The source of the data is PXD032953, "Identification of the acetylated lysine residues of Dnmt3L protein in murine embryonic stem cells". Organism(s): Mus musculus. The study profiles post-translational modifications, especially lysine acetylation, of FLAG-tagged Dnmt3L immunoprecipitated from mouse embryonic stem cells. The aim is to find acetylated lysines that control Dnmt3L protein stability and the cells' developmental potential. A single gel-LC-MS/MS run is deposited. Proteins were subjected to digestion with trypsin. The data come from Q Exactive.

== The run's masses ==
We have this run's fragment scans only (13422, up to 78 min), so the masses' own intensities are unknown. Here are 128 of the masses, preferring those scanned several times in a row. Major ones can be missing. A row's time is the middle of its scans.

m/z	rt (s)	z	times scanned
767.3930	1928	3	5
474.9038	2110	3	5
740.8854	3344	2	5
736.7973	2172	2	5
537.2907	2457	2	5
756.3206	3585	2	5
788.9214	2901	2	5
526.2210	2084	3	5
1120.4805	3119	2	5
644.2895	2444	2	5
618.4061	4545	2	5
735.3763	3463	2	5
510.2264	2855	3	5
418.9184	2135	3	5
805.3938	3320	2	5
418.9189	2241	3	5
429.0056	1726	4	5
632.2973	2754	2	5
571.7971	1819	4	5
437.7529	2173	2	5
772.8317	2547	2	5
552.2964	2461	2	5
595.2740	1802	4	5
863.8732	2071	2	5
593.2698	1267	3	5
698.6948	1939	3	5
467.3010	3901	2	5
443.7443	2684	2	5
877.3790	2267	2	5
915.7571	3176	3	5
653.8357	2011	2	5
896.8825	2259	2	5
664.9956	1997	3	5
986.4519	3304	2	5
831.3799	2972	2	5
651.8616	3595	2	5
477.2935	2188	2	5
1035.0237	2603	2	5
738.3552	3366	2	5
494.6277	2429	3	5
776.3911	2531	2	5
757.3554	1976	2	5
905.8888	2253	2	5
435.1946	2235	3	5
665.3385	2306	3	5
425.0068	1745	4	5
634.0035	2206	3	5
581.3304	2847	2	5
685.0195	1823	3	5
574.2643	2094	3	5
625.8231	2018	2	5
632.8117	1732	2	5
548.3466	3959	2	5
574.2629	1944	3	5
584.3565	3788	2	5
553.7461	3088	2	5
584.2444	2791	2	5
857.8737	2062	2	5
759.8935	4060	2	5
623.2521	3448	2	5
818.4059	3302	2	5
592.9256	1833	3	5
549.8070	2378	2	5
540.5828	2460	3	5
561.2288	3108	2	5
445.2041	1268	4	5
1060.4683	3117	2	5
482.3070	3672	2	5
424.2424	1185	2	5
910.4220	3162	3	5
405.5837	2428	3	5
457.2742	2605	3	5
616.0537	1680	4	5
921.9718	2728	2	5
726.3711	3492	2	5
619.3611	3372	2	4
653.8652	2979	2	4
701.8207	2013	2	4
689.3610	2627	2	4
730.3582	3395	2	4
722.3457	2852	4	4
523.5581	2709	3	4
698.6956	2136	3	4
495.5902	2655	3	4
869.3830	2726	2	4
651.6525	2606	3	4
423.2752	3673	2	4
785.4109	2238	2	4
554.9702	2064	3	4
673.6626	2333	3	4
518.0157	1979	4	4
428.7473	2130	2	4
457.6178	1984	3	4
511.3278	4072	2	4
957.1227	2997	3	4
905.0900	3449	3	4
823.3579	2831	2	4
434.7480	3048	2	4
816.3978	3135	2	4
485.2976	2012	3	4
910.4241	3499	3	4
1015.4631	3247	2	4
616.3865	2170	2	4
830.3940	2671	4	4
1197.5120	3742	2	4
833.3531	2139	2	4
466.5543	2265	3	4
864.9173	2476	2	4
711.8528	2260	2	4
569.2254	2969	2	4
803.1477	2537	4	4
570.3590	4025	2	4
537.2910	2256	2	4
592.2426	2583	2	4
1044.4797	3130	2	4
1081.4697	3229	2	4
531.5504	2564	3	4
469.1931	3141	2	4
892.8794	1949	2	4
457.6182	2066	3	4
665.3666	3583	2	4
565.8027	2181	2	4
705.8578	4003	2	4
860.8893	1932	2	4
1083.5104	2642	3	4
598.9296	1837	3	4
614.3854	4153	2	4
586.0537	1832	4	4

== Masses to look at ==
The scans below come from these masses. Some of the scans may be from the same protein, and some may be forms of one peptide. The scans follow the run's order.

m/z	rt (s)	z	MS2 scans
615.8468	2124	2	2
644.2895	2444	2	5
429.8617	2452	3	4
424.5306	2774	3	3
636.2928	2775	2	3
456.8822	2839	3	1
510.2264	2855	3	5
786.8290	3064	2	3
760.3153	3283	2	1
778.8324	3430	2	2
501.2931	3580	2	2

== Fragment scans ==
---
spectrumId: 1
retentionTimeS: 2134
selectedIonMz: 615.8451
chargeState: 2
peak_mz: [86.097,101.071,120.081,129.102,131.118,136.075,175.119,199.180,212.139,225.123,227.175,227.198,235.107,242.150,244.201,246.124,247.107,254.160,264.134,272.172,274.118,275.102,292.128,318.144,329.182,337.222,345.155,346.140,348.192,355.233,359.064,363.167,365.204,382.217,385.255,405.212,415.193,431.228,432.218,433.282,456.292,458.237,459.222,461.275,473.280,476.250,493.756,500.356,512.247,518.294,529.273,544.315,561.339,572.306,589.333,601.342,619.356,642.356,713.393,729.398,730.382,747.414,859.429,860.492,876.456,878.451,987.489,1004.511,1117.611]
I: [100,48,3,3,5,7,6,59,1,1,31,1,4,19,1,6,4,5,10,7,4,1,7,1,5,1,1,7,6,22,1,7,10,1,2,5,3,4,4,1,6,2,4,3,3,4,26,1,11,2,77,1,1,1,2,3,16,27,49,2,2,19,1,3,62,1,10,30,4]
Proposed peptide: ILQYALPRQE 99%
Annotated peaks:
- 432.218: y3
- 529.273: y4
- 642.356: y5
- 713.393: y6
- 876.456: y7
- 1004.511: y8
- 227.175: b2
- 355.233: b3
- 518.294: b4
- 589.333: b5
- 415.193: y3-17
- 512.247: y4-17
- 348.192: y6-18^2+
- 859.429: y7-17
- 987.489: y8-17
- 493.756: y8-18^2+
- 337.222: b3-18
- 572.306: b5-17
- 199.180: a2
- 561.339: a5
- 235.107: internal YA
- 242.150: internal LQ
- 254.160: internal PR
- 264.134: internal QY-28
- 292.128: internal QY
- 363.167: internal QYA
- 382.217: internal PRQ
- 405.212: internal LQY
- 476.250: internal LQYA
- 86.097: L/I immonium
- 101.071: Q immonium
- 136.075: Y immonium

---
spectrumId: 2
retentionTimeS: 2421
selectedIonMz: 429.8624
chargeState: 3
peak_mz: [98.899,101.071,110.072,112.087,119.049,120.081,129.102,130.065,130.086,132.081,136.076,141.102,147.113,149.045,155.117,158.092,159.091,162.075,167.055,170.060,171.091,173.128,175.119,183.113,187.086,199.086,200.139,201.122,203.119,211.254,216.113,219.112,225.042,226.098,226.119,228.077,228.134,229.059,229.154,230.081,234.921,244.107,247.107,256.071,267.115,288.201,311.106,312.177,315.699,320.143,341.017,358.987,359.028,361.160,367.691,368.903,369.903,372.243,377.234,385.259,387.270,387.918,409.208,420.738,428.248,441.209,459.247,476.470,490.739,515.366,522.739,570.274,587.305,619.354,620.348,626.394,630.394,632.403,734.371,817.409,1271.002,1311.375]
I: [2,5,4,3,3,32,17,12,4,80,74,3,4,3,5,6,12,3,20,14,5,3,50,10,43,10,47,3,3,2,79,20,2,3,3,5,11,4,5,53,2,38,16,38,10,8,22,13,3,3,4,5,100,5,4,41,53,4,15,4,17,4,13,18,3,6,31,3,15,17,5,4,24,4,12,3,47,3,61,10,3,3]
Proposed peptide: GWYM(ox)FQFHR 99%
Annotated peaks:
- 175.119: y1
- 312.177: y2
- 459.247: y3
- 587.305: y4
- 734.371: y5
- 367.691: y5^2+
- 441.209: y6^2+
- 522.739: y7^2+
- 244.107: b2
- 158.092: y1-17
- 570.274: y4-17
- 817.409: y6-64
- 409.208: y6-64^2+
- 490.739: y7-64^2+
- 226.098: b2-18
- 216.113: a2
- 101.071: Q immonium
- 110.072: H immonium
- 112.087: R-17 immonium
- 120.081: F immonium
- 136.076: Y immonium
- 159.091: W immonium

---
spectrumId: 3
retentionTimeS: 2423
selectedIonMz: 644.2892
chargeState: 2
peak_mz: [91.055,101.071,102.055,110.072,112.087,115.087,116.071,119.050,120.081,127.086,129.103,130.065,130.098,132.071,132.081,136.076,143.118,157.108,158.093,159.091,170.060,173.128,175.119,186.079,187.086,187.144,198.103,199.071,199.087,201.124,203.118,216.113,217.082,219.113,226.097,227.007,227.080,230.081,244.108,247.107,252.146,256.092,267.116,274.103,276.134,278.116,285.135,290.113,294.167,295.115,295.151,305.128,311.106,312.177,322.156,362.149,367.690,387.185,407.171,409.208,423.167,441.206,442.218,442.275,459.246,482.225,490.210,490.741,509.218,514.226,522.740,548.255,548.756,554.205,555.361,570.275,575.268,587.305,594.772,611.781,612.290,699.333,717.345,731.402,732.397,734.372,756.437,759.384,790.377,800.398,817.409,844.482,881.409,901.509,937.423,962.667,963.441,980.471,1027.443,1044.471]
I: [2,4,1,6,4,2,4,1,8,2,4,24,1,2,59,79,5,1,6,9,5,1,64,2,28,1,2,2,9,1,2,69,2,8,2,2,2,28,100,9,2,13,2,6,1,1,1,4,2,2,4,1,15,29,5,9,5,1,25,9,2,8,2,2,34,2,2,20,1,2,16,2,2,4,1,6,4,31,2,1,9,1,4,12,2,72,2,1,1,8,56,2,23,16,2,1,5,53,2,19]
The same neutral mass as scan 2, at another charge and at about the same time. The peaks in common include scan 2's y1, y2, y3, y4, y5, y5^2+, y6^2+ and y7^2+.
Proposed peptide: GWYM(ox)FQFHR 99%
Annotated peaks:
- 175.119: y1
- 312.177: y2
- 459.246: y3
- 587.305: y4
- 734.372: y5
- 367.690: y5^2+
- 881.409: y6
- 441.206: y6^2+
- 1044.471: y7
- 522.740: y7^2+
- 244.108: b2
- 407.171: b3
- 554.205: b4
- 157.108: y1-18
- 158.093: y1-17
- 294.167: y2-18
- 295.151: y2-17
- 442.218: y3-17
- 570.275: y4-17
- 717.345: y5-17
- 817.409: y6-64
- 409.208: y6-64^2+
- 980.471: y7-64
- 1027.443: y7-17
- 490.741: y7-64^2+
- 514.226: y7-17^2+
- 226.097: b2-18
- 490.210: b4-64
- 216.113: a2
- 612.290: precursor-64^2+
- 276.134: internal FQ
- 285.135: internal FH
- 311.106: internal YM(ox)
- 423.167: internal M(ox)FQ
- 101.071: Q immonium
- 110.072: H immonium
- 112.087: R-17 immonium
- 120.081: F immonium
- 136.076: Y immonium
- 159.091: W immonium

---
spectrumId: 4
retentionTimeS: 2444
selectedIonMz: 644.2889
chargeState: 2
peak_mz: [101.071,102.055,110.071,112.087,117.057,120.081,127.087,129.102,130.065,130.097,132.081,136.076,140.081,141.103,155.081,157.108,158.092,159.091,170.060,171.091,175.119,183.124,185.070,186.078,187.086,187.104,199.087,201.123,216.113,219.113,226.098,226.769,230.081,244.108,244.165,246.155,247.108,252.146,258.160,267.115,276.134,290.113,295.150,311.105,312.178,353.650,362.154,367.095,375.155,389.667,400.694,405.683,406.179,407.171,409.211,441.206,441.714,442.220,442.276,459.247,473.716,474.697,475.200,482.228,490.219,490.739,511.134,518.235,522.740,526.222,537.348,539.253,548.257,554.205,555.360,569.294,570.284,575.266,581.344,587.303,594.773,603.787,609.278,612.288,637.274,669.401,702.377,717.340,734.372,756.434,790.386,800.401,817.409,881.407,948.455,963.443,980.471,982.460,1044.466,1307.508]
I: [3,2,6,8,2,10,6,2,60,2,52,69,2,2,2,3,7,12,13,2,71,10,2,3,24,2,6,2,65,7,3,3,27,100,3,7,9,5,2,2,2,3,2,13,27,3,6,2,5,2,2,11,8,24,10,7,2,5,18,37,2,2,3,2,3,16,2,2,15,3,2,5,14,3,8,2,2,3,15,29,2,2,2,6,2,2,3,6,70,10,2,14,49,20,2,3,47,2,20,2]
The same precursor as scan 3 and at about the same time. Recurring here: that scan's y2, y3, y4, y5, y6, y6^2+, y7 and y7^2+.
Proposed peptide: GWYM(ox)FQFHR 99%
Annotated peaks:
- 175.119: y1
- 312.178: y2
- 459.247: y3
- 587.303: y4
- 734.372: y5
- 881.407: y6
- 441.206: y6^2+
- 1044.466: y7
- 522.740: y7^2+
- 244.108: b2
- 407.171: b3
- 554.205: b4
- 157.108: y1-18
- 158.092: y1-17
- 295.150: y2-17
- 442.220: y3-17
- 569.294: y4-18
- 717.340: y5-17
- 817.409: y6-64
- 409.211: y6-64^2+
- 980.471: y7-64
- 490.739: y7-64^2+
- 226.098: b2-18
- 637.274: b5-64
- 216.113: a2
- 612.288: precursor-64^2+
- 276.134: internal FQ
- 311.105: internal YM(ox)
- 101.071: Q immonium
- 110.071: H immonium
- 112.087: R-17 immonium
- 120.081: F immonium
- 136.076: Y immonium
- 159.091: W immonium

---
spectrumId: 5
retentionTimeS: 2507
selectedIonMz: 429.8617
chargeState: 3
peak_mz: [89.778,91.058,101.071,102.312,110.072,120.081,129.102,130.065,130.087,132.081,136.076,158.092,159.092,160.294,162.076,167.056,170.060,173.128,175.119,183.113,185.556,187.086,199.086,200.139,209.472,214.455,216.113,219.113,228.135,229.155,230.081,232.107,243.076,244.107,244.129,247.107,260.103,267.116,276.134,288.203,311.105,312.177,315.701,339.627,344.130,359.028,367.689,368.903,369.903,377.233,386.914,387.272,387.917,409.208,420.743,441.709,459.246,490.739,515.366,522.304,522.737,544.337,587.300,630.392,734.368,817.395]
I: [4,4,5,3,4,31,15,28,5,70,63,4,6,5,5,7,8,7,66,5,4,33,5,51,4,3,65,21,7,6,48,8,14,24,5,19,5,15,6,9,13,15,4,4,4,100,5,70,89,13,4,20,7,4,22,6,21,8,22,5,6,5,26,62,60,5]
The same neutral mass as scan 4, at another charge. Shared peaks include scan 4's b2, y1, y2, y3, y4, y5 and y7^2+.
Proposed peptide: GWYM(ox)FQFHR 98%
Annotated peaks:
- 175.119: y1
- 312.177: y2
- 459.246: y3
- 587.300: y4
- 734.368: y5
- 367.689: y5^2+
- 522.737: y7^2+
- 244.107: b2
- 158.092: y1-17
- 490.739: y7-64^2+
- 216.113: a2
- 101.071: Q immonium
- 110.072: H immonium
- 120.081: F immonium
- 136.076: Y immonium
- 159.092: W immonium

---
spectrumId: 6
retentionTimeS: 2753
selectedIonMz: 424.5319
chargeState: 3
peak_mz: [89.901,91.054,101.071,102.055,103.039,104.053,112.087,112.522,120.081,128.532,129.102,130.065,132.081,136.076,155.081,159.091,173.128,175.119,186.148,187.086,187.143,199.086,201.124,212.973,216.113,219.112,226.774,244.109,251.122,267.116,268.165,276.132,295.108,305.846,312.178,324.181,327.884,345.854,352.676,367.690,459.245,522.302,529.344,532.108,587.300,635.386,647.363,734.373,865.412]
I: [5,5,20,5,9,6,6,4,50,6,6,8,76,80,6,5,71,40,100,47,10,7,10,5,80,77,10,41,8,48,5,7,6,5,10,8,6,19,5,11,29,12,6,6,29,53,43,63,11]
Against scan 4, the neutral mass is about 15.99 Da lighter. Shared peaks include scan 4's b2, y1, y2, y3, y4 and y5. Moved by the same mass: that scan's y6 to 865.412.
Proposed peptide: GWYMFQFHR 99%
Annotated peaks:
- 175.119: y1
- 312.178: y2
- 459.245: y3
- 587.300: y4
- 734.373: y5
- 367.690: y5^2+
- 865.412: y6
- 244.109: b2
- 216.113: a2
- 101.071: Q immonium
- 104.053: M immonium
- 112.087: R-17 immonium
- 120.081: F immonium
- 136.076: Y immonium
- 159.091: W immonium

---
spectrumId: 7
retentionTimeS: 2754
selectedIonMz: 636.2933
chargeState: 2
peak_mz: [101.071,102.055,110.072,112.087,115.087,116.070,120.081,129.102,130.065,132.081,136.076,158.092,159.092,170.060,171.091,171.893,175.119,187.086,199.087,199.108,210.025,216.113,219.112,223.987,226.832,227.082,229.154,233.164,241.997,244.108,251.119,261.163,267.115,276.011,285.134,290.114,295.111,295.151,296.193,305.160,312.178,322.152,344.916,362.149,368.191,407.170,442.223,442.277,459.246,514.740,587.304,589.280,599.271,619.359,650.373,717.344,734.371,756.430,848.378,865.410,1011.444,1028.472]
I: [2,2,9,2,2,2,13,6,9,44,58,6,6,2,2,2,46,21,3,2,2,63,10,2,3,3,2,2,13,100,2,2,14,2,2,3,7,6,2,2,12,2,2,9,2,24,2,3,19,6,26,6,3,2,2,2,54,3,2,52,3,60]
The same neutral mass as scan 6, at another charge and at about the same time. Recurring here: that scan's b2, y1, y2, y3, y4, y5 and y6.
Proposed peptide: GWYMFQFHR 99%
Annotated peaks:
- 175.119: y1
- 312.178: y2
- 459.246: y3
- 587.304: y4
- 734.371: y5
- 865.410: y6
- 1028.472: y7
- 514.740: y7^2+
- 244.108: b2
- 407.170: b3
- 158.092: y1-17
- 295.151: y2-17
- 442.223: y3-17
- 717.344: y5-17
- 848.378: y6-17
- 1011.444: y7-17
- 599.271: y8-17^2+
- 216.113: a2
- 267.115: internal YM-28
- 285.134: internal FH
- 295.111: internal YM
- 101.071: Q immonium
- 110.072: H immonium
- 112.087: R-17 immonium
- 120.081: F immonium
- 136.076: Y immonium
- 159.092: W immonium

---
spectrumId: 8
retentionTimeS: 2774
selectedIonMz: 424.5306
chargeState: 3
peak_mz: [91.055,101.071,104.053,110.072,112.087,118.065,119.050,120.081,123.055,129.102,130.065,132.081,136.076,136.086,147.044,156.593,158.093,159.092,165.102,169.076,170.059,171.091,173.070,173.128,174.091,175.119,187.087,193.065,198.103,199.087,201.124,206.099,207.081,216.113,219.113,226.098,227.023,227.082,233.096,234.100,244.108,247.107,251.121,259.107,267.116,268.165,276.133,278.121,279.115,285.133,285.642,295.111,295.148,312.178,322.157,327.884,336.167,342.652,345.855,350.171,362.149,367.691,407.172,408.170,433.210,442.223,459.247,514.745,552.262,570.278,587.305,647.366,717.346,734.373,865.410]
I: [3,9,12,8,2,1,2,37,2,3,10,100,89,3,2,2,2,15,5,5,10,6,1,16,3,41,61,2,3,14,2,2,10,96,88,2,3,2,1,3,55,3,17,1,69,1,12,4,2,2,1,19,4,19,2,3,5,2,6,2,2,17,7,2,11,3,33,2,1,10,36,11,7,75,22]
Same neutral mass as scan 7, in a different charge state and at about the same time. Shared peaks include scan 7's b3, y1, y2, y3, y4, y5, y6 and y7^2+.
Proposed peptide: GWYMFQFHR 99%
Annotated peaks:
- 175.119: y1
- 312.178: y2
- 156.593: y2^2+
- 459.247: y3
- 587.305: y4
- 734.373: y5
- 367.691: y5^2+
- 865.410: y6
- 433.210: y6^2+
- 514.745: y7^2+
- 244.108: b2
- 407.172: b3
- 158.093: y1-17
- 295.148: y2-17
- 442.223: y3-17
- 570.278: y4-17
- 285.642: y4-17^2+
- 717.346: y5-17
- 226.098: b2-18
- 216.113: a2
- 251.121: internal MF-28
- 267.116: internal YM-28
- 276.133: internal FQ
- 279.115: internal MF
- 285.133: internal FH
- 295.111: internal YM
- 101.071: Q immonium
- 104.053: M immonium
- 110.072: H immonium
- 112.087: R-17 immonium
- 120.081: F immonium
- 136.076: Y immonium
- 159.092: W immonium

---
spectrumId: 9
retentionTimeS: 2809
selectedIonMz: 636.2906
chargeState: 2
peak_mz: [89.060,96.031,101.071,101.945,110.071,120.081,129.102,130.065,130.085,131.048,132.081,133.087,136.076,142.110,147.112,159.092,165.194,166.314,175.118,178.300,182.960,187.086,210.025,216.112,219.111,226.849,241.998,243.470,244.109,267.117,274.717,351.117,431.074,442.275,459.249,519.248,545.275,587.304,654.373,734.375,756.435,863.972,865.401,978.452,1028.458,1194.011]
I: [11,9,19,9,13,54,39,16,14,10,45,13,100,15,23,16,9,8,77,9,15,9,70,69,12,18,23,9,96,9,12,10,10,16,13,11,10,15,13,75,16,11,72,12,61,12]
Same neutral mass as scan 8, in a different charge state. Shared peaks include that scan's b2, y1, y3, y4, y5 and y6.
Proposed peptide: GWYMFQFHR 99%
Annotated peaks:
- 175.118: y1
- 459.249: y3
- 587.304: y4
- 734.375: y5
- 865.401: y6
- 1028.458: y7
- 244.109: b2
- 216.112: a2
- 101.071: Q immonium
- 110.071: H immonium
- 120.081: F immonium
- 136.076: Y immonium
- 159.092: W immonium

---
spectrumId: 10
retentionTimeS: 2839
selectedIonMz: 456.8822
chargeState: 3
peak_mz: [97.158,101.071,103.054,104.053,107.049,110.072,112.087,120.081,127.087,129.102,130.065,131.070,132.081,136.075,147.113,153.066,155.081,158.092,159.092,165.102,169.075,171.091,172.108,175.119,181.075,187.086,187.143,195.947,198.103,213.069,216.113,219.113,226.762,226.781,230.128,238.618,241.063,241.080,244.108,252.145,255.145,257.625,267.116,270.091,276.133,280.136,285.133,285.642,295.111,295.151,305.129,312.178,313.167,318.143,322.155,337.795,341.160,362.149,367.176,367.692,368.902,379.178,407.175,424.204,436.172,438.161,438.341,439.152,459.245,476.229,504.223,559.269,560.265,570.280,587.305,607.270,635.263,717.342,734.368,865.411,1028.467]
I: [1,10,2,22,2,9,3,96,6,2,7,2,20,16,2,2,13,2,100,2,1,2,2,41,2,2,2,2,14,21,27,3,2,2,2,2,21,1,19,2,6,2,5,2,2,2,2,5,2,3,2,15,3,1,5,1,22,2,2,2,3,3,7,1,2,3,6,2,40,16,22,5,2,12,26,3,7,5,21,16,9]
Against scan 6, the neutral mass is about 97.05 Da heavier. Recurring here: that scan's y1, y2, y3, y4, y5, y5^2+ and y6. Shifted by that mass: scan 6's b2 to 341.160 (b3 here).
Proposed peptide: PGWYMFQFHR 99%
Annotated peaks:
- 175.119: y1
- 312.178: y2
- 459.245: y3
- 230.128: y3^2+
- 587.305: y4
- 734.368: y5
- 367.692: y5^2+
- 865.411: y6
- 1028.467: y7
- 155.081: b2
- 341.160: b3
- 504.223: b4
- 635.263: b5
- 158.092: y1-17
- 295.151: y2-17
- 570.280: y4-17
- 285.642: y4-17^2+
- 717.342: y5-17
- 127.087: a2
- 313.167: a3
- 476.229: a4
- 607.270: a5
- 216.113: internal GW-28
- 244.108: internal GW
- 267.116: internal YM-28
- 276.133: internal FQ
- 285.133: internal FH
- 295.111: internal YM
- 407.175: internal MFQ
- 101.071: Q immonium
- 104.053: M immonium
- 110.072: H immonium
- 112.087: R-17 immonium
- 120.081: F immonium
- 136.075: Y immonium
- 159.092: W immonium

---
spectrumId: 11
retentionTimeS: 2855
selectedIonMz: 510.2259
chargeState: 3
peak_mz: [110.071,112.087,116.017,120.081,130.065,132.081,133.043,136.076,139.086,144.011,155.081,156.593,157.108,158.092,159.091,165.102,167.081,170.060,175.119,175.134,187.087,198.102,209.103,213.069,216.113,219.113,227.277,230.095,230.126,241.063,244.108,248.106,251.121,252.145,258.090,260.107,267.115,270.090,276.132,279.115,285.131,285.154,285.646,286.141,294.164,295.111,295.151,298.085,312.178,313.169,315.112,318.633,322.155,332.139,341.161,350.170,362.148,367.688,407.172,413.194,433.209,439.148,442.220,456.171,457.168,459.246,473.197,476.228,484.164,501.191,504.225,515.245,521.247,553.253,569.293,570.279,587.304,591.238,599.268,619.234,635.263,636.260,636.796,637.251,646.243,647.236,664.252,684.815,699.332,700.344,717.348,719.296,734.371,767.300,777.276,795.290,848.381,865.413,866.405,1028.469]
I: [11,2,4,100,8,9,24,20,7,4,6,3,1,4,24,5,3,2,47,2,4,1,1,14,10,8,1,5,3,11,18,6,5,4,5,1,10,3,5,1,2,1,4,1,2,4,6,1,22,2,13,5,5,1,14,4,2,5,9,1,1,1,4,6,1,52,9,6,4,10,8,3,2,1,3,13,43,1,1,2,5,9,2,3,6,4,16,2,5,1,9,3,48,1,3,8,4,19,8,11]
Against scan 10, this peptide measures about 160.03 Da heavier. The peaks in common include that scan's y2, y3, y3^2+, y4, y5, y5^2+, y6 and y7. Moved by the same mass: that scan's b2 to 315.112 (b3 here), b3 to 501.191 (b4 here), b4 to 664.252 (b5 here), b5 to 795.290 (b6 here).
Proposed peptide: C(cam)PGWYMFQFHR 99%
Annotated peaks:
- 175.119: y1
- 312.178: y2
- 156.593: y2^2+
- 459.246: y3
- 230.126: y3^2+
- 587.304: y4
- 734.371: y5
- 367.688: y5^2+
- 865.413: y6
- 433.209: y6^2+
- 1028.469: y7
- 684.815: y10^2+
- 258.090: b2
- 315.112: b3
- 501.191: b4
- 664.252: b5
- 795.290: b6
- 157.108: y1-18
- 158.092: y1-17
- 294.164: y2-18
- 295.151: y2-17
- 442.220: y3-17
- 569.293: y4-18
- 570.279: y4-17
- 285.646: y4-17^2+
- 717.348: y5-17
- 848.381: y6-17
- 599.268: y8-17^2+
- 646.243: b5-18
- 777.276: b6-18
- 133.043: a1
- 230.095: a2
- 473.197: a4
- 636.260: a5
- 767.300: a6
- 504.225: precursor-18^3+
- 155.081: internal PG
- 216.113: internal GW-28
- 244.108: internal GW
- 251.121: internal MF-28
- 267.115: internal YM-28
- 276.132: internal FQ
- 279.115: internal MF
- 295.111: internal YM
- 341.161: internal PGW
- 407.172: internal GWY
- 413.194: internal QFH
- 635.263: internal PGWYM
- 110.071: H immonium
- 112.087: R-17 immonium
- 120.081: F immonium
- 136.076: Y immonium
- 159.091: W immonium

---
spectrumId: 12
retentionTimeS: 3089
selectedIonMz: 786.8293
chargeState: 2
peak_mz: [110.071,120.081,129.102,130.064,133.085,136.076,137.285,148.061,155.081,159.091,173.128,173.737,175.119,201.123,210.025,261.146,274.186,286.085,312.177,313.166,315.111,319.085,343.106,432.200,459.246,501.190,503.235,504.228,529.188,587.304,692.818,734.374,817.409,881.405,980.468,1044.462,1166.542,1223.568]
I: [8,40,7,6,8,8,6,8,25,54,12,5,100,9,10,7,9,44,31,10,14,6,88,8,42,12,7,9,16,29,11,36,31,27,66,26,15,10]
Against scan 11, the neutral mass is about 43.99 Da heavier. Shared peaks include that scan's y1, y2, y3, y4 and y5.
Proposed peptide: (fo)-C(cam)PGWYM(ox)FQFHR 90%
Annotated peaks:
- 175.119: y1
- 312.177: y2
- 459.246: y3
- 587.304: y4
- 734.374: y5
- 881.405: y6
- 1044.462: y7
- 692.818: y10^2+
- 286.085: b2
- 343.106: b3
- 529.188: b4
- 817.409: y6-64
- 980.468: y7-64
- 1223.568: y9-64
- 315.111: a3
- 501.190: a4
- 155.081: internal PG
- 110.071: H immonium
- 120.081: F immonium
- 136.076: Y immonium
- 159.091: W immonium

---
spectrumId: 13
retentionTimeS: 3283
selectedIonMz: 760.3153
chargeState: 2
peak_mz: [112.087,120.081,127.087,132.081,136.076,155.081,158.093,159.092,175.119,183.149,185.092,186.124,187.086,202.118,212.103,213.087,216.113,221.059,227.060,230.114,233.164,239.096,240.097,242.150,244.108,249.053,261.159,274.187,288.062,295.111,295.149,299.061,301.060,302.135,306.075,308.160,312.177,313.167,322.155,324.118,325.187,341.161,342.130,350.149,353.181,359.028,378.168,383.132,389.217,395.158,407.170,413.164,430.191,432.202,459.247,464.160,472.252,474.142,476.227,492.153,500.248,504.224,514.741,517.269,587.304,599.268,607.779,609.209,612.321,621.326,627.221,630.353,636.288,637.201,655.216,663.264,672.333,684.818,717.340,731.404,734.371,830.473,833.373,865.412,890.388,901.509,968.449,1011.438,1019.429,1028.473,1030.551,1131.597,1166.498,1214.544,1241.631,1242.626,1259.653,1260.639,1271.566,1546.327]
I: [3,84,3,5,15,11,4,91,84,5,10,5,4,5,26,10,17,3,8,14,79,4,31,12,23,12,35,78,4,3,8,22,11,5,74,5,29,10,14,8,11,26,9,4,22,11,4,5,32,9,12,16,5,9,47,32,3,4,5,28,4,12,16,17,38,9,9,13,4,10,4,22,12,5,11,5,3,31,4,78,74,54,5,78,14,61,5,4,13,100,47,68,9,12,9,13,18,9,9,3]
Relative to scan 11, this peptide measures about 9.04 Da lighter. The peaks in common include that scan's y1, y2, y3, y4, y5, y6, y7 and y10^2+. Moved by the same mass: that scan's b2 to 249.053, b3 to 306.075, b4 to 492.153, b5 to 655.216.
Proposed peptide: C(triox)PGWYMFQFHR 90%
Annotated peaks:
- 175.119: y1
- 312.177: y2
- 459.247: y3
- 587.304: y4
- 734.371: y5
- 865.412: y6
- 1028.473: y7
- 514.741: y7^2+
- 1214.544: y8
- 607.779: y8^2+
- 1271.566: y9
- 636.288: y9^2+
- 684.818: y10^2+
- 249.053: b2
- 306.075: b3
- 492.153: b4
- 655.216: b5
- 158.093: y1-17
- 295.149: y2-17
- 717.340: y5-17
- 1011.438: y7-17
- 599.268: y8-17^2+
- 288.062: b3-18
- 474.142: b4-18
- 637.201: b5-18
- 221.059: a2
- 464.160: a4
- 627.221: a5
- 127.087: internal PG-28
- 155.081: internal PG
- 216.113: internal GW-28
- 244.108: internal GW
- 295.111: internal YM
- 322.155: internal WY-28
- 341.161: internal PGW
- 350.149: internal WY
- 407.170: internal GWY
- 504.224: internal PGWY
- 112.087: R-17 immonium
- 120.081: F immonium
- 136.076: Y immonium
- 159.092: W immonium

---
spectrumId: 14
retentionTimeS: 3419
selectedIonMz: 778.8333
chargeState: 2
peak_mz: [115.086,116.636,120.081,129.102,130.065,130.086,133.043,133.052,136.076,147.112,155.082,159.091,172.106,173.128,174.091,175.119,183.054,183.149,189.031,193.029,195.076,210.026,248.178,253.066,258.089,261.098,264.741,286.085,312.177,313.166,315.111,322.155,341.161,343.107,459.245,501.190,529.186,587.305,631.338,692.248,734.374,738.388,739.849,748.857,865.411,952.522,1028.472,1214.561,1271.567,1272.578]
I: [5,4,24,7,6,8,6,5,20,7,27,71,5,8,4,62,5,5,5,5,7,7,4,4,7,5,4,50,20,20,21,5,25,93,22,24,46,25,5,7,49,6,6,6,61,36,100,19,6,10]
Relative to scan 12, the neutral mass is about 15.99 Da lighter. Shared peaks include scan 12's b2, b3, b4, y1, y2, y3, y4 and y5. Moved by the same mass: scan 12's y6 to 865.411, y7 to 1028.472.
Proposed peptide: (fo)-C(cam)PGWYMFQFHR 90%
Annotated peaks:
- 175.119: y1
- 312.177: y2
- 459.245: y3
- 587.305: y4
- 734.374: y5
- 865.411: y6
- 1028.472: y7
- 1214.561: y8
- 1271.567: y9
- 189.031: b1
- 286.085: b2
- 343.107: b3
- 529.186: b4
- 692.248: b5
- 258.089: a2
- 315.111: a3
- 501.190: a4
- 155.082: internal PG
- 341.161: internal PGW
- 120.081: F immonium
- 133.043: C(cam) immonium
- 136.076: Y immonium
- 159.091: W immonium

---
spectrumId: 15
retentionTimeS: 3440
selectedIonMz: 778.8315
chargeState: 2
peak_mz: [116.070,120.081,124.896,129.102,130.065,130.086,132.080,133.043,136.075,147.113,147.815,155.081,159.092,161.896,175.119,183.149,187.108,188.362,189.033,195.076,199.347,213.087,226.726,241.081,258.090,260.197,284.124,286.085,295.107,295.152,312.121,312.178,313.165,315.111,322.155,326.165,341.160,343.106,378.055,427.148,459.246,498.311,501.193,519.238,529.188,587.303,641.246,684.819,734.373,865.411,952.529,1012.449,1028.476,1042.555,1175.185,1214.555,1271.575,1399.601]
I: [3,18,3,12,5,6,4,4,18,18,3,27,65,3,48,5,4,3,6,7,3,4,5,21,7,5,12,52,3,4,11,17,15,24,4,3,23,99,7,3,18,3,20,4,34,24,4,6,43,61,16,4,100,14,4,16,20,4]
The same precursor as scan 14 and at about the same time. The peaks in common include scan 14's y2, y3, y4, y5, y6, y7, y8 and y9.
Proposed peptide: (fo)-C(cam)PGWYMFQFHR 90%
Annotated peaks:
- 175.119: y1
- 312.178: y2
- 459.246: y3
- 587.303: y4
- 734.373: y5
- 865.411: y6
- 1028.476: y7
- 1214.555: y8
- 1271.575: y9
- 684.819: y10^2+
- 189.033: b1
- 286.085: b2
- 343.106: b3
- 529.188: b4
- 295.152: y2-17
- 258.090: a2
- 315.111: a3
- 501.193: a4
- 155.081: internal PG
- 341.160: internal PGW
- 120.081: F immonium
- 133.043: C(cam) immonium
- 136.075: Y immonium
- 159.092: W immonium

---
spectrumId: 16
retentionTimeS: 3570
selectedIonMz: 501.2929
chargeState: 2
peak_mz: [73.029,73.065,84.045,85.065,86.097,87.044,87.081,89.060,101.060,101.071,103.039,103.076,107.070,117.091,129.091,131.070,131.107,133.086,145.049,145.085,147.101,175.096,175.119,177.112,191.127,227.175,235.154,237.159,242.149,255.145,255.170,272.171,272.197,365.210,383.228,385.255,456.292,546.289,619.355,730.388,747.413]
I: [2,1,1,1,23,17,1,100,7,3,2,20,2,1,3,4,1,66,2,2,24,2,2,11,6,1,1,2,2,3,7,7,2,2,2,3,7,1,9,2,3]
Proposed peptide: (fo)-ILQYALPR 90%
Annotated peaks:
- 175.119: y1
- 272.171: y2
- 385.255: y3
- 456.292: y4
- 619.355: y5
- 747.413: y6
- 255.170: b2
- 383.228: b3
- 546.289: b4
- 255.145: y2-17
- 730.388: y6-17
- 237.159: b2-18
- 227.175: a2
- 84.045: Q-17 immonium
- 86.097: L/I immonium
- 101.071: Q immonium

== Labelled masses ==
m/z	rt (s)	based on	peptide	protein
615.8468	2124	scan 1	ILQYALPRQE	Dnmt3l
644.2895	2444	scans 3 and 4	GWYM(ox)FQFHR	Dnmt3l
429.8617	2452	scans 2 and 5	GWYM(ox)FQFHR	Dnmt3l
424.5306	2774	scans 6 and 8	GWYMFQFHR	Dnmt3l
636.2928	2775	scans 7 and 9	GWYMFQFHR	Dnmt3l
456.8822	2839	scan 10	PGWYMFQFHR	Dnmt3l
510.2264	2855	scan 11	C(cam)PGWYMFQFHR	Dnmt3l
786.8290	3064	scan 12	(fo)-C(cam)PGWYM(ox)FQFHR	Dnmt3l
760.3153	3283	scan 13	C(triox)PGWYMFQFHR	Dnmt3l
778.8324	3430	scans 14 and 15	(fo)-C(cam)PGWYMFQFHR	Dnmt3l
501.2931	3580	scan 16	(fo)-ILQYALPR	Dnmt3l

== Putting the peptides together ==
- Scans 1, 2, 3, 4, 5, 6, 7, 8, 9, 10, 11, 12, 13, 14, 15 and 16: 5 peptides of DNA (cytosine-5)-methyltransferase 3-like (Dnmt3l, Q9CWR8). These scans cover residues 291-311 of its 421 residues.